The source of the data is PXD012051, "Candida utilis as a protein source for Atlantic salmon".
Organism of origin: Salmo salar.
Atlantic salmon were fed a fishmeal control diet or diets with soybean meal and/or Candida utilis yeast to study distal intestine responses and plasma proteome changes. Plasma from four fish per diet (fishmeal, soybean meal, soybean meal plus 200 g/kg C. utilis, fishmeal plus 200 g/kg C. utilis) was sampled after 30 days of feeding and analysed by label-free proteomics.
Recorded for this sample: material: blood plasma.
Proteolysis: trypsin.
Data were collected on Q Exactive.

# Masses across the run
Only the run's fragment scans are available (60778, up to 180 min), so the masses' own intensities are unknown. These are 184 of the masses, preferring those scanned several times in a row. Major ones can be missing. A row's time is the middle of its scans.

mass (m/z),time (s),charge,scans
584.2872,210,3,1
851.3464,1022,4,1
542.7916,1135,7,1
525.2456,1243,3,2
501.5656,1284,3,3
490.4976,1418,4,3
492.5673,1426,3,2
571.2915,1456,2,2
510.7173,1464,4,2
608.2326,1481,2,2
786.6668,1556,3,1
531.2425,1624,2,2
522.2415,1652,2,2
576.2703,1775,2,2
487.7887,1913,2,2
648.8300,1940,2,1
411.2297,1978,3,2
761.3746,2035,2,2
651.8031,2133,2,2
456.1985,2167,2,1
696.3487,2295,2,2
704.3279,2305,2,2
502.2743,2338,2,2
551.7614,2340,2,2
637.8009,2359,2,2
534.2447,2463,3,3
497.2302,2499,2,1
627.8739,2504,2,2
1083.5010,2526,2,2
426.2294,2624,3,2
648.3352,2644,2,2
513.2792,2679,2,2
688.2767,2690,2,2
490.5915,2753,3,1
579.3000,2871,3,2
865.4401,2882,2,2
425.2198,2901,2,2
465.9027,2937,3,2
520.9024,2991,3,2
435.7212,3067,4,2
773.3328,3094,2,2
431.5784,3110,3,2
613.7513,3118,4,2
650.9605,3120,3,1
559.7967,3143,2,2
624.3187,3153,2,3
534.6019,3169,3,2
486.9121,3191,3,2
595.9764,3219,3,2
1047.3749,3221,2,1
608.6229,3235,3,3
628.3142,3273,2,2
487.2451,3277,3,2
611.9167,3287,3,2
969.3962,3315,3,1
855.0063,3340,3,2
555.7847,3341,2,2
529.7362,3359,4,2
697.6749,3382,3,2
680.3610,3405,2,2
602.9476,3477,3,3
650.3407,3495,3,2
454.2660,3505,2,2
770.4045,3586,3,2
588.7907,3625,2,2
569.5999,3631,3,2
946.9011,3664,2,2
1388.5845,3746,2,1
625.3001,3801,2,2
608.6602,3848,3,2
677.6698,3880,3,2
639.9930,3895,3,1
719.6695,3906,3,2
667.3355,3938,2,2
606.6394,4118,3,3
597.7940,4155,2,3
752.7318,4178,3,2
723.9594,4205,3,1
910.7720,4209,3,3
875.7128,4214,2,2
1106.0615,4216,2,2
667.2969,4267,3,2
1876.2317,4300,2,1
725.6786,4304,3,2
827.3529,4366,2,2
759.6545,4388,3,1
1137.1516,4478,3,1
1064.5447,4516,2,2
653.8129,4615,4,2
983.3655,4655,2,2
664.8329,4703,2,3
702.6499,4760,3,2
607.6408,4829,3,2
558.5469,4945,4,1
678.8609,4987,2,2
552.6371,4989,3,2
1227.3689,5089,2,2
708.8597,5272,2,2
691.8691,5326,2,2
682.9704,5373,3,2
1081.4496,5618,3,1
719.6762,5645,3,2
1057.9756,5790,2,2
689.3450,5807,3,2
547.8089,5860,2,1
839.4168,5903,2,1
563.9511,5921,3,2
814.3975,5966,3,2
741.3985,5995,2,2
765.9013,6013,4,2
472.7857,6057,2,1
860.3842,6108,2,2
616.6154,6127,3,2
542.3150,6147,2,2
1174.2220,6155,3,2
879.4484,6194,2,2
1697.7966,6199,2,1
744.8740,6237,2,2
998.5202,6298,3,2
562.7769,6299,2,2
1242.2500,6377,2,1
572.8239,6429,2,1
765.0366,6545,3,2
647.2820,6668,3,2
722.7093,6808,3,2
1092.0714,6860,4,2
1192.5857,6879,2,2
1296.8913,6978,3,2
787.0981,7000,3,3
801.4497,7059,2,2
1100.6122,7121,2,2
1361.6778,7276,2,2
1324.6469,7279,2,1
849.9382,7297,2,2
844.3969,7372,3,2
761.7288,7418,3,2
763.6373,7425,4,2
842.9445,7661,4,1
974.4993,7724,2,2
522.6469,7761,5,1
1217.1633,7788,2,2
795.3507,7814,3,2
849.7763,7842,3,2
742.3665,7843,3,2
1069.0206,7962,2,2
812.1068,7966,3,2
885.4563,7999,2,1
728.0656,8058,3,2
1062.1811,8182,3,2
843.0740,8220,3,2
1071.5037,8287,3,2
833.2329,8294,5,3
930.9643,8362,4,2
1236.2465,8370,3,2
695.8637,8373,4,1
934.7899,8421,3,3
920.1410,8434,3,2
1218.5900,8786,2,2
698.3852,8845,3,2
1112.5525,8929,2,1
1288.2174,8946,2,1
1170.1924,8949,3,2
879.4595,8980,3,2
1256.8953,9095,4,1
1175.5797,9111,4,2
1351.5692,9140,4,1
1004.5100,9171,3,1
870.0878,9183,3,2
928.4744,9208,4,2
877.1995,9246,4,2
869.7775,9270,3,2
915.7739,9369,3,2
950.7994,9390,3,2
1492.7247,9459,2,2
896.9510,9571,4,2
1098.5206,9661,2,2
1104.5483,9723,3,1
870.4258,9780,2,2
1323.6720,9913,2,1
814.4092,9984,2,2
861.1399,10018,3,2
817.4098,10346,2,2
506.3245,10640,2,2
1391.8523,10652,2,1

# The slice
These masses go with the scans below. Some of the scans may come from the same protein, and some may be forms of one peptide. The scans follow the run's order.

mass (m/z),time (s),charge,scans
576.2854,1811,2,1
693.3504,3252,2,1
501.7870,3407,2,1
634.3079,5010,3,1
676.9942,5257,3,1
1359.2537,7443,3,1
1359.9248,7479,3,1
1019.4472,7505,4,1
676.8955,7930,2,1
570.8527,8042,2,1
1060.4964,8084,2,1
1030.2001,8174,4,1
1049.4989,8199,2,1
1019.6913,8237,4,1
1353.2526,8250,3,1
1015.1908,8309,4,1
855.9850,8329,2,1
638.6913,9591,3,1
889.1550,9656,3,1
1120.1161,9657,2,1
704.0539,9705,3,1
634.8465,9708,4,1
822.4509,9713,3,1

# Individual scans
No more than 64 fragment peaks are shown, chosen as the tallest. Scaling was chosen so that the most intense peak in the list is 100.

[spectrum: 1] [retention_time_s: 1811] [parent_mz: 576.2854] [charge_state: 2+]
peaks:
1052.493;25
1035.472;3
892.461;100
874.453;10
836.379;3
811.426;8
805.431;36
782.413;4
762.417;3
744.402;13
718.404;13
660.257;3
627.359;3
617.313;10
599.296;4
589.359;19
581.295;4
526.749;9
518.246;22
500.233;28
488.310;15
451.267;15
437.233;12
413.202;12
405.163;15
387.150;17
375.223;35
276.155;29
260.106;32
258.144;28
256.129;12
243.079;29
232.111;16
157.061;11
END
Peak annotations:
892.461	y8
805.431	y7
375.223	y3
260.106	b2
276.155	y2
258.144	y2-18
1052.493	y9
589.359	y5
232.111	a2
405.163	SSET internal
488.310	y4
718.404	y6
874.453	y8-18
526.749	y9(2+)
1035.472	y9-17
Best match: VC[Carbamidomethyl]SSETLVEK (confidence 99%)

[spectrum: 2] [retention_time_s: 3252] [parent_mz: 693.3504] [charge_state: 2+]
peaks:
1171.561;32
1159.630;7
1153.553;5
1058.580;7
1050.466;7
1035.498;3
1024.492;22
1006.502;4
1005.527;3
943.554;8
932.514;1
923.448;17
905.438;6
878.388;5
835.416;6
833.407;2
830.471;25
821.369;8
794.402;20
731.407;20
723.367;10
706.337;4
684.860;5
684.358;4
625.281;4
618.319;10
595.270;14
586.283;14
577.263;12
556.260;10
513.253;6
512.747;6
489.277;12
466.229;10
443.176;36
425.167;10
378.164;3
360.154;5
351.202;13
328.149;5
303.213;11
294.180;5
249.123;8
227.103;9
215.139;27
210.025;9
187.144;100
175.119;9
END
Peak annotations:
187.144	a2
1171.561	y10
215.139	b2
1024.492	y9
794.402	y7
923.448	y8
595.270	y5
586.283	y10(2+)
351.202	y3
577.263	y5-18
466.229	y4
723.367	y6
249.123	FT internal
513.253	y9(2+) 13C
512.747	y9(2+)
905.438	y8-18
360.154	FTE-18 internal
1153.553	y10-18
294.180	y2
706.337	y6-17
378.164	FTE internal
1035.498	b9
Best match: TIFTEAKEDGFK (confidence 99%)

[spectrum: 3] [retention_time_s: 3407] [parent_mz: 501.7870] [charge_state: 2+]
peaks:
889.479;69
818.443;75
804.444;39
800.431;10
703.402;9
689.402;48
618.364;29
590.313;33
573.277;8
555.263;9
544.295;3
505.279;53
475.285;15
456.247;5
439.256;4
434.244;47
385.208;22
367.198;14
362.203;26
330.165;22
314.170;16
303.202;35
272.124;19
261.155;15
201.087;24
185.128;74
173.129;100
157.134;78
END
Peak annotations:
157.134	a2
818.443	y8
185.128	b2
889.479	y9
505.279	y5
689.402	y7
434.244	y4
303.202	y3
618.364	y6
201.087	AE internal
385.208	b4
272.124	AEA internal
314.170	b3
367.198	b4-18
800.431	y8-18
Best match: IAEALAMGVK (confidence 99%)

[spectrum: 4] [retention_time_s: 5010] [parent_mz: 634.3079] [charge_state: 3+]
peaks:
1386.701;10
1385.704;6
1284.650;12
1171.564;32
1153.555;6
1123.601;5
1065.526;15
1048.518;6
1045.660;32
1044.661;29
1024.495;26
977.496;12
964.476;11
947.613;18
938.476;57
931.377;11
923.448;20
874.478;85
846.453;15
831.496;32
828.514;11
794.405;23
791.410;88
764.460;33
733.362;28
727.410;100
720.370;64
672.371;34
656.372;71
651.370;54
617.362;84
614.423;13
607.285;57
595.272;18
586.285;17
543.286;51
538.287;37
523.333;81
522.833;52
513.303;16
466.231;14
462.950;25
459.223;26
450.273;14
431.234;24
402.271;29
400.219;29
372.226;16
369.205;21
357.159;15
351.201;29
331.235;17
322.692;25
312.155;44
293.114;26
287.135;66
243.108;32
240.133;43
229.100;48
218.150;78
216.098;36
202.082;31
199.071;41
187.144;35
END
Against scan 2, the neutral mass is about 515.22 Da heavier. Shared peaks include scan 2's y3, y4, y5, y7, y8, y9, y10 and y10(2+).
Peak annotations:
243.108	b2
1171.564	y10
351.201	y3
1024.495	y9
794.405	y7
923.448	y8
595.272	y5
586.285	y10(2+)
466.231	y4
1284.650	y11
1153.555	y10-18
1385.704	y12
Best match: NQIC[Carbamidomethyl]TIFTEAKEDGFK (confidence 90%)

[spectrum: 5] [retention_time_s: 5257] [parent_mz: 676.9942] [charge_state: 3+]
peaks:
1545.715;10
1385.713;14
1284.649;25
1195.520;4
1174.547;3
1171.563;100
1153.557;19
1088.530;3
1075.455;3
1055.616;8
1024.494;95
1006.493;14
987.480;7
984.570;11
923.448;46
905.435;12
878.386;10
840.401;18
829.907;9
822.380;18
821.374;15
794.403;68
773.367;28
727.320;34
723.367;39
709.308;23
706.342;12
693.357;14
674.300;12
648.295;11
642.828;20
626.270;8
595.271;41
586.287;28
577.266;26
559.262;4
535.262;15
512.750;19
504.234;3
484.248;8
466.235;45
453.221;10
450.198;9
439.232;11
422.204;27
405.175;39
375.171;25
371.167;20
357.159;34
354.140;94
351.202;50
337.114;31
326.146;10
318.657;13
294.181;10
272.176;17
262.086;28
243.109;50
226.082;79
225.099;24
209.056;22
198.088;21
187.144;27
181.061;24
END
Compared with scan 4, the neutral mass is about 128.06 Da heavier. The peaks in common include scan 4's y3, y5, y7, y8, y9, y10, y10(2+) and y11. Shifted by that mass: scan 4's b2 to 371.167 (b3 here).
Peak annotations:
1171.563	y10
1024.494	y9
354.140	b3-17
226.082	b2-17
794.403	y7
351.202	y3
243.109	b2
923.448	y8
595.271	y5
723.367	y6
357.159	IC[Carbamidomethyl]T-18 internal
727.320	b6-18
773.367	y13(2+)
586.287	y10(2+)
262.086	C[Carbamidomethyl]T internal
577.266	y5-18
1284.649	y11
375.171	IC[Carbamidomethyl]T internal
225.099	b2-18
371.167	b3
642.828	y11(2+)
1153.557	y10-18
512.750	y9(2+)
840.401	b7-18
693.357	y12(2+)
1006.493	y9-18
706.342	y6-17
905.435	y8-18
294.181	y2
1545.715	y13
453.221	y8-18(2+)
829.907	y14(2+)
484.248	b4
626.270	b5-18
987.480	b8-18
504.234	y9-17(2+)
Best match: QNQIC[Carbamidomethyl]TIFTEAKEDGFK (confidence 99%)

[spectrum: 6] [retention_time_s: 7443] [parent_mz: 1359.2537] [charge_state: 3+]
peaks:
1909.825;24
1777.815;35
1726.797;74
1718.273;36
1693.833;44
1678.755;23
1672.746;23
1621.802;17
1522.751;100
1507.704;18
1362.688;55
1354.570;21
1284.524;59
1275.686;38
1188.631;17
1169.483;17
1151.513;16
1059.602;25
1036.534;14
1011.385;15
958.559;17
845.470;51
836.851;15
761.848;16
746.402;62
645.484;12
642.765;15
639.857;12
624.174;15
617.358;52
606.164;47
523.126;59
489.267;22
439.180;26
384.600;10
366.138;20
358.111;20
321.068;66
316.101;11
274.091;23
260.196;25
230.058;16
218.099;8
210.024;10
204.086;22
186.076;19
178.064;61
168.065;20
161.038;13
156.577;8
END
Peak annotations:
1522.751	y13
1726.797	y30(2+)
321.068	b2
746.402	y6
523.126	b4
1362.688	y12
617.358	y5
845.470	y7
606.164	b5-18
1275.686	y11
1718.273	y30-17(2+)
439.180	PPED internal
260.196	y2
1059.602	y9
489.267	y4
1507.704	y26(2+)
958.559	y8
1621.802	y14
1188.631	y10
1011.385	b17(2+)
624.174	b5
Best match: C[Carbamidomethyl]C[Carbamidomethyl]SDTPPEDC[Carbamidomethyl]ER[Deamidated]DVADLFQSAVC[Carbamidomethyl]SSETLVEKNDLK (confidence 80%); alternatively C[Carbamidomethyl]C[Carbamidomethyl]SDTPPEDC[Carbamidomethyl]ERDVADLFQ[Deamidated]SAVC[Carbamidomethyl]SSETLVEKNDLK (confidence 5%)
Positional isomers that this scan does not fully resolve.

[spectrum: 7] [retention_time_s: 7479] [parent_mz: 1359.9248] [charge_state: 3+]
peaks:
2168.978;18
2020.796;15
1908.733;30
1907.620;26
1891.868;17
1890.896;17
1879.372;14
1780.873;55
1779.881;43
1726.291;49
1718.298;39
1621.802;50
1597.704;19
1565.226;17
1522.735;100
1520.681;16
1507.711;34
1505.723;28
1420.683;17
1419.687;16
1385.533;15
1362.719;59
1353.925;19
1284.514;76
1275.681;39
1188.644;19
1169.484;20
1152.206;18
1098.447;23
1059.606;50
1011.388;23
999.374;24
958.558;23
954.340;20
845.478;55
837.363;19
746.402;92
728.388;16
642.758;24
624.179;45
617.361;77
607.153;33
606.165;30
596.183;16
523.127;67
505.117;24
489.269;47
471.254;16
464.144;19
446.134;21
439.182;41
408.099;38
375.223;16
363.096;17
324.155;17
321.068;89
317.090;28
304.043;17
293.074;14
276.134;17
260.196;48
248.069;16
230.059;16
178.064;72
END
Peak annotations:
1522.735	y13
746.402	y6
321.068	b2
617.361	y5
523.127	b4
1362.719	y12
845.478	y7
1780.873	y16 13C
1621.802	y14
1059.606	y9
260.196	y2
489.269	y4
624.179	b5
1779.881	y16
439.182	PPED internal
1718.298	y30-17(2+)
1275.681	y11
408.099	b3
1507.711	y26(2+)
606.165	b5-18
1505.723	y13-17
505.117	b4-18
958.558	y8
954.340	b16(2+)
1188.644	y10
464.144	C[Carbamidomethyl]SDT internal
1891.868	y17-17
1890.896	y17-18
324.155	PPE internal
1565.226	y27(2+)
363.096	C[Carbamidomethyl]SD internal
728.388	y6-18
596.183	a5
230.059	C[Carbamidomethyl]S-18 internal
248.069	C[Carbamidomethyl]S internal
471.254	y4-18
375.223	y3
2020.796	b17
293.074	a2
Best match: C[Carbamidomethyl]C[Carbamidomethyl]SDTPPEDC[Carbamidomethyl]ERDVADLFQ[Deamidated]SAVC[Carbamidomethyl]SSETLVEKNDLK at M+2 (confidence 65%); alternatively C[Carbamidomethyl]C[Carbamidomethyl]SDTPPEDC[Carbamidomethyl]ERDVADLFQSAVC[Carbamidomethyl]SSETLVEKNDLK at M+3 (confidence 20%)
Deamidation and a 13C precursor both add about 1 Da.

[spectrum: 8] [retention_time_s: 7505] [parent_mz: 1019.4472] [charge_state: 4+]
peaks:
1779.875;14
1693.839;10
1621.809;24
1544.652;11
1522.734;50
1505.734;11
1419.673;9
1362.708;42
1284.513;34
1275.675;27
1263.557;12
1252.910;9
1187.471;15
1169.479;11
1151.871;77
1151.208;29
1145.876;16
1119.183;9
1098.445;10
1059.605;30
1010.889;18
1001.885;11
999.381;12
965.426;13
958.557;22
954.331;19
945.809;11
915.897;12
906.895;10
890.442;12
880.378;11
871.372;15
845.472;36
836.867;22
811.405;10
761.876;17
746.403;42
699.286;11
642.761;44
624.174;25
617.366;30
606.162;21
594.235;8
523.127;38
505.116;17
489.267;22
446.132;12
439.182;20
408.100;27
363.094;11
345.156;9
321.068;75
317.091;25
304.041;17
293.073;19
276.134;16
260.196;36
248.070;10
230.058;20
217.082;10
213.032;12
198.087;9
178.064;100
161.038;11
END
Peak annotations:
321.068	b2
1522.734	y13
1362.708	y12
746.403	y6
523.127	b4
845.472	y7
260.196	y2
1059.605	y9
617.366	y5
1151.208	y30(3+)
408.100	b3
1275.675	y11
624.174	b5
1621.809	y14
489.267	y4
958.557	y8
606.162	b5-18
439.182	PPED internal
230.058	C[Carbamidomethyl]S-18 internal
293.073	a2
1010.889	b17(2+)
761.876	y13(2+)
505.116	b4-18
276.134	FQ internal
1779.875	y16
890.442	y16(2+)
1001.885	b17-18(2+)
363.094	C[Carbamidomethyl]SD internal
811.405	y14(2+)
217.082	DT internal
248.070	C[Carbamidomethyl]S internal
Best match: C[Carbamidomethyl]C[Carbamidomethyl]SDTPPEDC[Carbamidomethyl]ERDVADLFQSAVC[Carbamidomethyl]SSETLVEKNDLK (confidence 99%)

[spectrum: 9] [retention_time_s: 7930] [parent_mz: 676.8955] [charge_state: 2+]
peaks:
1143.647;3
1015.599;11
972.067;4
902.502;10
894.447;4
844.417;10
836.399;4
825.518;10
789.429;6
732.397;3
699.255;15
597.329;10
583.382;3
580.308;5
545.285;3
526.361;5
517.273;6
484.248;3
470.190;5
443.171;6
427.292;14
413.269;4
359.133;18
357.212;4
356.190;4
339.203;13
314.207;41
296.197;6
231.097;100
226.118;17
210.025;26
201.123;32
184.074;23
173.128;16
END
Peak annotations:
231.097	y2
314.207	b3
201.123	b2
173.128	a2
427.292	b4
296.197	b3-18
526.361	b5
356.190	QNL internal
583.382	b6
Best match: SLILVGLAQNLPD (confidence 99%)

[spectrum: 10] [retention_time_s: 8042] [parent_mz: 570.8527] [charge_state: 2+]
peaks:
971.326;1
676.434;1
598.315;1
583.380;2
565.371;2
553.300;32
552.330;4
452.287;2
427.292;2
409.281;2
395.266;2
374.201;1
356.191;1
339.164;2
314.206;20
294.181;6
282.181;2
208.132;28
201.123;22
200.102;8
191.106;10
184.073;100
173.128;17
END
Relative to scan 9, the neutral mass is about 212.09 Da lighter. The peaks in common include scan 9's b2, b3, b4 and b6.
Peak annotations:
201.123	b2
314.206	b3
173.128	a2
427.292	b4
565.371	b6-18
583.380	b6
409.281	b4-18
356.191	y3-18
374.201	y3
598.315	y6-17
Best match: SLILVGLAQNL (confidence 99%)

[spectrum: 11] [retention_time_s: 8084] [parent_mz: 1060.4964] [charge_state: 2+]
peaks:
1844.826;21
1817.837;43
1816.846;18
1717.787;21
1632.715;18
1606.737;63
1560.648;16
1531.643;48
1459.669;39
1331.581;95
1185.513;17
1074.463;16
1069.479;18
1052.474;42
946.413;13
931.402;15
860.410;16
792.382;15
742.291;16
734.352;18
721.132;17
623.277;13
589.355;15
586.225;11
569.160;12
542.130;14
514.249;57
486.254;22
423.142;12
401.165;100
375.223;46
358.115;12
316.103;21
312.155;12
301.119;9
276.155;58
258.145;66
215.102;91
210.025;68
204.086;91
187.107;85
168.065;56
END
Compared with scan 1, this peptide measures about 968.42 Da heavier. Recurring here: scan 1's y2, y3 and y5.
Peak annotations:
401.165	b4
215.102	b2
187.107	a2
258.145	a3
1606.737	y14
276.155	y2
514.249	b5
1531.643	b14
375.223	y3
1459.669	y13
486.254	a5
1844.826	b17
1816.846	y16-18
860.410	y15(2+)
1074.463	y9
589.355	y5
Best match: DVADLFQSAVC[Carbamidomethyl]SSETLVEK with a sodium ion in place of a proton (+21.982 Da); the site is not settled (confidence 90%)

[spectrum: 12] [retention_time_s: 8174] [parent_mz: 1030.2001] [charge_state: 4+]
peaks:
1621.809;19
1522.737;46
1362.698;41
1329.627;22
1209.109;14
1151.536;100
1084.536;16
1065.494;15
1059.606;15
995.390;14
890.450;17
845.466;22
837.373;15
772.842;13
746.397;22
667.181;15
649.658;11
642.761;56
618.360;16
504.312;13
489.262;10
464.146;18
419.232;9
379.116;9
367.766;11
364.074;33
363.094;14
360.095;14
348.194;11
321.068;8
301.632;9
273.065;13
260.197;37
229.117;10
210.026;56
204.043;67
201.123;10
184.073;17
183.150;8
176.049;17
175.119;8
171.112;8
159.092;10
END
Peak annotations:
204.043	b1
1522.737	y13
1362.698	y12
260.197	y2
364.074	b2
845.466	y7
746.397	y6
1621.809	y14
464.146	C[Carbamidomethyl]SDT internal
176.049	a1
890.450	y16(2+)
1084.536	y19(2+)
1059.606	y9
667.181	b5
363.094	C[Carbamidomethyl]SD internal
201.123	DL-28 internal
489.262	y4
229.117	DL internal
171.112	VA internal
Best match: [Carbamyl]-C[Carbamidomethyl]C[Carbamidomethyl]SDTPPEDC[Carbamidomethyl]ERDVADLFQSAVC[Carbamidomethyl]SSETLVEKNDLK (confidence 40%)

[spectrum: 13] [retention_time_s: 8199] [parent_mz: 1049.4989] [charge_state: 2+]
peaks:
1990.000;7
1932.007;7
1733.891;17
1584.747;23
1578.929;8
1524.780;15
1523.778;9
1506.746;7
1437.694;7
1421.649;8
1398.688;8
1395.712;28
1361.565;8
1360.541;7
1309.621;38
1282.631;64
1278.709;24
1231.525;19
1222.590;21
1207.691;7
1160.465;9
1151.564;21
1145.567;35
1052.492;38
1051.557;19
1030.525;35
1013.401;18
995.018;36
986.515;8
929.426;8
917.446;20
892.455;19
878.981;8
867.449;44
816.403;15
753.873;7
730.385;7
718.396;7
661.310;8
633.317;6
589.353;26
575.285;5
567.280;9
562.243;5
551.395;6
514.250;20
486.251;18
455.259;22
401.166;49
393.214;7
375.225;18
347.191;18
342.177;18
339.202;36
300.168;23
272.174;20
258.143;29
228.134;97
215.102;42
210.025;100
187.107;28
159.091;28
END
Relative to scan 11, this peptide measures about 21.99 Da lighter. The peaks in common include that scan's b2, b4, b5, y3 and y5. Moved by the same mass: scan 11's y13 to 1437.694, y14 to 1584.747.
Peak annotations:
401.166	b4
215.102	b2
1052.492	y9
1309.621	y12
258.143	a3
187.107	a2
589.353	y5
1584.747	y14
1222.590	y11
1151.564	y10
514.250	b5
892.455	y8
375.225	y3
486.251	a5
567.280	y10-18(2+)
661.310	b6
929.426	b9-18
718.396	y6
1437.694	y13
Best match: DVADLFQSAVC[Carbamidomethyl]SSETLVEK (confidence 90%)

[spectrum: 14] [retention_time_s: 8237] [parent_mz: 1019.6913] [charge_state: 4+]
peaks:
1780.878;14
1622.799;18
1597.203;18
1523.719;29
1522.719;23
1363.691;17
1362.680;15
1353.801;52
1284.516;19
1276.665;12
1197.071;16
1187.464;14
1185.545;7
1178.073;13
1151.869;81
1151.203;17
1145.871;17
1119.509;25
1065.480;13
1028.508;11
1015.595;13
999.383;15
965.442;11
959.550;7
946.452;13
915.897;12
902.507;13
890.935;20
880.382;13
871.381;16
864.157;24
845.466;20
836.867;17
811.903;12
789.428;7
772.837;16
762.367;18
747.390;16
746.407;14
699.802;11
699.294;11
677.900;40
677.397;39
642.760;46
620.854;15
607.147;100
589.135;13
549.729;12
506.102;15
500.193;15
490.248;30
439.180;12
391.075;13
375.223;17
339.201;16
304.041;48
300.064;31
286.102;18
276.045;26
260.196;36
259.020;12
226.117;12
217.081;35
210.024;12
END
Relative to scan 8, this peptide measures about 0.98 Da heavier. Recurring here: that scan's y2. Moved by the same mass: scan 8's y4 to 490.248, y6 to 747.390, y8 to 959.550, y11 to 1276.665, y12 to 1363.691.
Peak annotations:
260.196	y2
490.248	y4
1523.719	y13
890.935	y16(2+)
762.367	y13(2+)
1622.799	y14
375.223	y3
1363.691	y12
747.390	y6
1780.878	y16
946.452	y17-17(2+)
1178.073	y21(2+)
811.903	y14(2+)
439.180	PPED internal
1276.665	y11
1028.508	y18(2+)
959.550	y8
Best match: C[Carbamidomethyl]C[Carbamidomethyl]SDTPPEDC[Carbamidomethyl]ERDVADLFQSAVC[Carbamidomethyl]SSETLVEKN[Deamidated]DLK (confidence 85%)

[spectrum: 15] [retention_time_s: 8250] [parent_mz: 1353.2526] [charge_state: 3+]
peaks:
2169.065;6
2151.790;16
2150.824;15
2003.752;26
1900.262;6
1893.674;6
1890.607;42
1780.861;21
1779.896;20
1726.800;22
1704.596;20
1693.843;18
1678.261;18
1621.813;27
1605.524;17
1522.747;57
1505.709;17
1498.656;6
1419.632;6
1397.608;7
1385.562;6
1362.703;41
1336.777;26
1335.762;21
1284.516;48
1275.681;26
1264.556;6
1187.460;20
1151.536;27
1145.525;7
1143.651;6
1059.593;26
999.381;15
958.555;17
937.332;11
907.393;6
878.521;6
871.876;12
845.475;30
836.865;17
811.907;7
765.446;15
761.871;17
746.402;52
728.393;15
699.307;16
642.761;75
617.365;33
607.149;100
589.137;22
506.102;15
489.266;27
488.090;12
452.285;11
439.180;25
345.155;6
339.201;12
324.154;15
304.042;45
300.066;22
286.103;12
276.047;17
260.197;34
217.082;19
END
Against scan 8, this peptide measures about 17.02 Da lighter. The peaks in common include that scan's y8, y9, y11, y12, y13, y13(2+), y14 and y16. Moved by the same mass: that scan's b2 to 304.042, b4 to 506.102, b5 to 607.149.
Peak annotations:
607.149	b5
1522.747	y13
746.402	y6
304.042	b2
1362.703	y12
260.197	y2
617.365	y5
845.475	y7
1621.813	y14
489.266	y4
2003.752	b17
1059.593	y9
1275.681	y11
439.180	PPED internal
589.137	b5-18
1779.896	y16
1704.596	b14
217.082	DT internal
276.047	a2
958.555	y8
761.871	y13(2+)
1605.524	b13
1505.709	y13-17
728.393	y6-18
324.154	PPE internal
506.102	b4
2150.824	b18
488.090	b4-18
937.332	b16-17(2+)
Best match: C[Pyro-carbamidomethyl]C[Carbamidomethyl]SDTPPEDC[Carbamidomethyl]ERDVADLFQSAVC[Carbamidomethyl]SSETLVEKNDLK (confidence 90%)

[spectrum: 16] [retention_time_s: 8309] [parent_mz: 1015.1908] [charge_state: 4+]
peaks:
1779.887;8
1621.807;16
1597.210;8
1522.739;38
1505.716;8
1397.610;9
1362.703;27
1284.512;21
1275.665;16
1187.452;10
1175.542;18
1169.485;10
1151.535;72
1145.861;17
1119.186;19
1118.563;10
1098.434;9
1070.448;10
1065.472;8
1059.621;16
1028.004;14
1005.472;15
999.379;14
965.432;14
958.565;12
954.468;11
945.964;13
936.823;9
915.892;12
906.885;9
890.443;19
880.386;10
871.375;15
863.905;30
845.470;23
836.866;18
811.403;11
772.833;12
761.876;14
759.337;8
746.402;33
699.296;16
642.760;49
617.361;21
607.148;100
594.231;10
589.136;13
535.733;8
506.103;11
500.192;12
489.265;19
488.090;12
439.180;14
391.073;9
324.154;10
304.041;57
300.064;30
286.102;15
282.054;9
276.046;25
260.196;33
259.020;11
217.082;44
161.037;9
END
Peak annotations: -
Best match: not identified

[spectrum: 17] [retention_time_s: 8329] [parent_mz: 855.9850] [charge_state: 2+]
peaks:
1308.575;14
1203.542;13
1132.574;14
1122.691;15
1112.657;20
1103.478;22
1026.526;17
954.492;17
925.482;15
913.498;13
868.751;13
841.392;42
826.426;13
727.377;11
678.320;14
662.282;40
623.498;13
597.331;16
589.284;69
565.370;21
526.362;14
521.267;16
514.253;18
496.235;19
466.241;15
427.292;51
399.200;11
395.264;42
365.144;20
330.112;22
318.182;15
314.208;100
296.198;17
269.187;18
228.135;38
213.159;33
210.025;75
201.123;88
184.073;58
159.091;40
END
Relative to scan 9, this peptide measures about 358.18 Da heavier. Recurring here: that scan's b2, b3, b4 and b5. Shifted by that mass: scan 9's y2 to 589.284 (y6 here).
Peak annotations:
314.208	b3
201.123	b2
589.284	y6
427.292	b4
565.370	b6-18
514.253	PDSTL internal
296.198	b3-18
1122.691	b11
526.362	b5
Best match: SLILVGLAQNLPDSTLG (confidence 90%)

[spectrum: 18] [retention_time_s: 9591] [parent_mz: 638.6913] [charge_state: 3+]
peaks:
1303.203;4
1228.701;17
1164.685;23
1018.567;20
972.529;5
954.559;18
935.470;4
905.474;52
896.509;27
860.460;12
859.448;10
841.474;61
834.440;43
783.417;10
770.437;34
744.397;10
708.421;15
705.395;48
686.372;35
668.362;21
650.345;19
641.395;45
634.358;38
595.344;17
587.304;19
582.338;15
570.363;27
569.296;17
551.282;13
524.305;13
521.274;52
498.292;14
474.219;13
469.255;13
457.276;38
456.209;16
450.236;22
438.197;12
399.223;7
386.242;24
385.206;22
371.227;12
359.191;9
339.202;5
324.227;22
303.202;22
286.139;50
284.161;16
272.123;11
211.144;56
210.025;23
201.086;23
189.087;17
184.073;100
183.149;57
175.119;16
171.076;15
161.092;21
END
Peak annotations:
841.474	y9-64
521.274	y5
905.474	y9
286.139	LGD internal
705.395	y7
641.395	y7-64
834.440	y8
457.276	y5-64
634.358	y6
686.372	b7
770.437	y8-64
570.363	y6-64
896.509	b9
386.242	y4-64
385.206	GDLV internal
303.202	y3
324.227	PLI internal
450.236	y4
161.092	a2
668.362	b7-18
1018.567	y10
587.304	b6
954.559	y10-64
595.344	PLIAEA internal
189.087	b2
569.296	b6-18
1228.701	y12
456.209	b5-18
284.161	b3-18
171.076	b2-18
524.305	PLIAE internal
474.219	b5
272.123	AEA internal
783.417	b8
359.191	b4
399.223	LGDL internal
Best match: STLGDLVPLIAEALAM[Oxidation]GVK (confidence 99%)

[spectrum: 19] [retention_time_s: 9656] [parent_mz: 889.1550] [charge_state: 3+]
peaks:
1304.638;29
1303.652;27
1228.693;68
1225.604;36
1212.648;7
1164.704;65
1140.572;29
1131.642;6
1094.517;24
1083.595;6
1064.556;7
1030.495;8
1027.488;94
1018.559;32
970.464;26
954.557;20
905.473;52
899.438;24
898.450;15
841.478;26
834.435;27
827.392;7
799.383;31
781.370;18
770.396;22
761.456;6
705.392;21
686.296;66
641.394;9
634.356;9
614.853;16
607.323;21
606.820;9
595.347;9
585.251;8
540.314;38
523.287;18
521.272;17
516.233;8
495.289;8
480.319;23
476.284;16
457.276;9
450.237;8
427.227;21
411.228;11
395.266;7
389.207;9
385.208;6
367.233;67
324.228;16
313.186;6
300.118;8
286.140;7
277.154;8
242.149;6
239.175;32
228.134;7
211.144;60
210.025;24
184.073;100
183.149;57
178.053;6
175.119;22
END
Compared with scan 18, the neutral mass is about 751.39 Da heavier. Shared peaks include that scan's y4, y5, y6, y7, y8, y9, y10 and y12. Shifted by that mass: that scan's b5 to 1225.604 (b12 here).
Peak annotations:
1228.693	y12
905.473	y9
540.314	b5
1225.604	b12
1018.559	y10
834.435	y8
841.478	y9-64
705.392	y7
427.227	b4
954.557	y10-64
523.287	b5-17
521.272	y5
324.228	PLI internal
614.853	y12(2+)
595.347	PLIAEA internal
457.276	y5-64
634.356	y6
641.394	y7-64
450.237	y4
300.118	PDS internal
395.266	PLIA internal
286.140	LGD internal
1131.642	y11
313.186	b3
385.208	GDLV internal
Best match: LAQNLPDSTLGDLVPLIAEALAM[Oxidation]GVK (confidence 99%)

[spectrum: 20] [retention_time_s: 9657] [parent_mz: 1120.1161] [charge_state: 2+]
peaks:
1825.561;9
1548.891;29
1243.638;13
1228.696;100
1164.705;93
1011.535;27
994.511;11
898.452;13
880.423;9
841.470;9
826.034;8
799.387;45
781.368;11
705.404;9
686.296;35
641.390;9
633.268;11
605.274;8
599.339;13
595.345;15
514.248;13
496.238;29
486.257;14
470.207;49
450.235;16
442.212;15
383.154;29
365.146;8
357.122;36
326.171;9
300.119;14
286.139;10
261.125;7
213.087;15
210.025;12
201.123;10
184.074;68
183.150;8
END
Against scan 18, this peptide measures about 325.17 Da heavier. Shared peaks include scan 18's y4, y7 and y12. Shifted by that mass: scan 18's b2 to 514.248 (b5 here), b5 to 799.387 (b8 here), b7 to 1011.535 (b10 here).
Peak annotations:
1228.696	y12
1164.705	y12-64
799.387	b8
496.238	b5-18
1548.891	y16-64
1011.535	b10
450.235	y4
595.345	PLIAEA internal
486.257	a5
300.119	PDS internal
514.248	b5
781.368	b8-18
286.139	LGD internal
326.171	b3
705.404	y7
183.150	a2
Best match: LPDSTLGDLVPLIAEALAM[Oxidation]GVK (confidence 90%)

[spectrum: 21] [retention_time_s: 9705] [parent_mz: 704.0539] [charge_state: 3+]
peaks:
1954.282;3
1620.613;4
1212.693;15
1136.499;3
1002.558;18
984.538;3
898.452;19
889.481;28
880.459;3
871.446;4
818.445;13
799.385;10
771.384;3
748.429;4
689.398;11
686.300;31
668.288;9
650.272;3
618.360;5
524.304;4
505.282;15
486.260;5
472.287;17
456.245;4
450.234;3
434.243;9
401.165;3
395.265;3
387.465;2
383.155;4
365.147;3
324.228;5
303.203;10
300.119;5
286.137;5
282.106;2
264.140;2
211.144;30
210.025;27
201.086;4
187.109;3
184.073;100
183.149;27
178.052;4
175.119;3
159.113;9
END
Relative to scan 3, this peptide measures about 1107.58 Da heavier. Recurring here: scan 3's y3, y4, y5, y6, y7, y8 and y9.
Peak annotations:
686.300	b7
211.144	PL internal
889.481	y9
183.149	PL-28 internal
898.452	b9
1002.558	y10
505.282	y5
1212.693	y12
818.445	y8
689.398	y7
799.385	b8
303.203	y3
668.288	b7-18
434.243	y4
300.119	b3
618.360	y6
324.228	PLI internal
524.304	PLIAE internal
383.155	b4-18
201.086	AE internal
771.384	a8
401.165	b4
395.265	PLIA internal
282.106	b3-18
Best match: PDSTLGDLVPLIAEALAMGVK (confidence 99%)

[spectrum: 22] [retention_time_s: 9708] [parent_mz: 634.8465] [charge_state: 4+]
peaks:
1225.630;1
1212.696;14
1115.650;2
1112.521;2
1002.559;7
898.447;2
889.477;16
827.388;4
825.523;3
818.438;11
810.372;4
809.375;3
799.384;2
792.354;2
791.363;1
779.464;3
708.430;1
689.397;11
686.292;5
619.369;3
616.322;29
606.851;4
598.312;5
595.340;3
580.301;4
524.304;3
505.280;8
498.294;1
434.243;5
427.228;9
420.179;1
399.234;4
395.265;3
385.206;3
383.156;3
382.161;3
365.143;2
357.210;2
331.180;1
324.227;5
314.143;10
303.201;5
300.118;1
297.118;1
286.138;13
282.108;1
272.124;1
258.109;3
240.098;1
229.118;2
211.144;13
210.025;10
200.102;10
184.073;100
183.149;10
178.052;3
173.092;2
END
Against scan 21, the neutral mass is about 426.22 Da heavier. Shared peaks include scan 21's y3, y4, y5, y7, y8, y9, y10 and y12. Moved by the same mass: scan 21's b4 to 827.388 (b8 here), b7 to 1112.521 (b11 here).
Peak annotations:
889.477	y9
1212.696	y12
286.138	LGD internal
818.438	y8
689.397	y7
200.102	b2
314.143	b3
427.228	b4
505.280	y5
1002.559	y10
434.243	y4
324.227	PLI internal
303.201	y3
399.234	a4
827.388	b8
606.851	y12(2+)
809.375	b8-18
595.340	PLIAEA internal
524.304	PLIAE internal
385.206	GDLV internal
395.265	PLIA internal
1112.521	b11
1115.650	y11
282.108	PDS-18 internal
272.124	AEA internal
300.118	PDS internal
297.118	b3-17
Best match: AQNLPDSTLGDLVPLIAEALAMGVK (confidence 99%)

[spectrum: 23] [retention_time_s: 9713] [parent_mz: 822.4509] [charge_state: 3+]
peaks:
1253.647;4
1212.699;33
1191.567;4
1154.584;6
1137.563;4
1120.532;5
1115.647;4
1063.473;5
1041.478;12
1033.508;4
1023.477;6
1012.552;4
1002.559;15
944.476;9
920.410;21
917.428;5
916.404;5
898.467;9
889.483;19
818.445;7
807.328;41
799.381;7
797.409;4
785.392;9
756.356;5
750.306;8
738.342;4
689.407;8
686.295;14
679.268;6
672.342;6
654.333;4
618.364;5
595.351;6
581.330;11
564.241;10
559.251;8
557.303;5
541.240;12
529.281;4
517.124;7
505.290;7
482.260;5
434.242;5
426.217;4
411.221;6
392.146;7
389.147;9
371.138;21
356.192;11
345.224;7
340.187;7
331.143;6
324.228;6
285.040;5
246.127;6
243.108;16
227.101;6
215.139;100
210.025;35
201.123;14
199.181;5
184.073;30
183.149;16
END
Compared with scan 22, the neutral mass is about 71.03 Da lighter. The peaks in common include that scan's y4, y7, y8, y9, y10, y11 and y12. Shifted by that mass: scan 22's b4 to 356.192 (b3 here), b8 to 756.356 (b7 here), b11 to 1041.478 (b10 here).
Peak annotations:
1212.699	y12
889.483	y9
243.108	b2
1002.559	y10
1041.478	b10
356.192	b3
689.407	y7
818.445	y8
324.228	PLI internal
1154.584	b11
1023.477	b10-18
434.242	y4
756.356	b7
618.364	y6
738.342	b7-18
1253.647	b12
1115.647	y11
Best match: QNLPDSTLGDLVPLIAEALAMGVK (confidence 99%)

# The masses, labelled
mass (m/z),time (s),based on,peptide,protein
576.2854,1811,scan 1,VC[Carbamidomethyl]SSETLVEK,alb1 (or a close relative)
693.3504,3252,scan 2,TIFTEAKEDGFK,alb1 (or a close relative)
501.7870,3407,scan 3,IAEALAMGVK,alb1 (or a close relative)
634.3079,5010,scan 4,NQIC[Carbamidomethyl]TIFTEAKEDGFK,alb1 (or a close relative)
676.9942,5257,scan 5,QNQIC[Carbamidomethyl]TIFTEAKEDGFK,alb1 (or a close relative)
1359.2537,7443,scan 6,C[Carbamidomethyl]C[Carbamidomethyl]SDTPPEDC[Carbamidomethyl]ER[Deamidated]DVADLFQSAVC[Carbamidomethyl]SSETLVEKNDLK (site uncertain),alb1 (or a close relative)
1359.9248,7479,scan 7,C[Carbamidomethyl]C[Carbamidomethyl]SDTPPEDC[Carbamidomethyl]ERDVADLFQ[Deamidated]SAVC[Carbamidomethyl]SSETLVEKNDLK at M+2 (uncertain),alb1 (or a close relative)
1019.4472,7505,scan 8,C[Carbamidomethyl]C[Carbamidomethyl]SDTPPEDC[Carbamidomethyl]ERDVADLFQSAVC[Carbamidomethyl]SSETLVEKNDLK,alb1 (or a close relative)
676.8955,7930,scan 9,SLILVGLAQNLPD,alb1 (or a close relative)
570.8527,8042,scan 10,SLILVGLAQNL,alb1 (or a close relative)
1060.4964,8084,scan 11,"DVADLFQSAVC[Carbamidomethyl]SSETLVEK and a sodium ion in place of a proton (+21.982 Da), position not fixed by the fragments",alb1 (or a close relative)
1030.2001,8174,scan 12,[Carbamyl]-C[Carbamidomethyl]C[Carbamidomethyl]SDTPPEDC[Carbamidomethyl]ERDVADLFQSAVC[Carbamidomethyl]SSETLVEKNDLK (only a guess),"alb1 (or a close relative), if the peptide is right"
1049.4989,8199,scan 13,DVADLFQSAVC[Carbamidomethyl]SSETLVEK,alb1 (or a close relative)
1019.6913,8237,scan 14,C[Carbamidomethyl]C[Carbamidomethyl]SDTPPEDC[Carbamidomethyl]ERDVADLFQSAVC[Carbamidomethyl]SSETLVEKN[Deamidated]DLK,alb1 (or a close relative)
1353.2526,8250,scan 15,C[Pyro-carbamidomethyl]C[Carbamidomethyl]SDTPPEDC[Carbamidomethyl]ERDVADLFQSAVC[Carbamidomethyl]SSETLVEKNDLK,alb1 (or a close relative)
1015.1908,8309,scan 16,not assigned,-
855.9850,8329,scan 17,SLILVGLAQNLPDSTLG,alb1 (or a close relative)
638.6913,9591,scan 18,STLGDLVPLIAEALAM[Oxidation]GVK,alb1 (or a close relative)
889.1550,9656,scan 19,LAQNLPDSTLGDLVPLIAEALAM[Oxidation]GVK,alb1 (or a close relative)
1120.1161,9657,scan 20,LPDSTLGDLVPLIAEALAM[Oxidation]GVK,alb1 (or a close relative)
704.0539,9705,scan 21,PDSTLGDLVPLIAEALAMGVK,alb1 (or a close relative)
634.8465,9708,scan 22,AQNLPDSTLGDLVPLIAEALAMGVK,alb1 (or a close relative)
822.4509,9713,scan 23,QNLPDSTLGDLVPLIAEALAMGVK,alb1 (or a close relative)

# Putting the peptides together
- Scans 1, 2, 3, 4, 5, 6, 7, 8, 9, 10, 11, 13, 14, 15, 17, 18, 19, 20, 21, 22 and 23: 16 peptides of Albumin 1 (alb1, P21848). These scans cover residues 22-105 of its 608 residues. Each could also come from a close relative. Scan 12 may belong here too.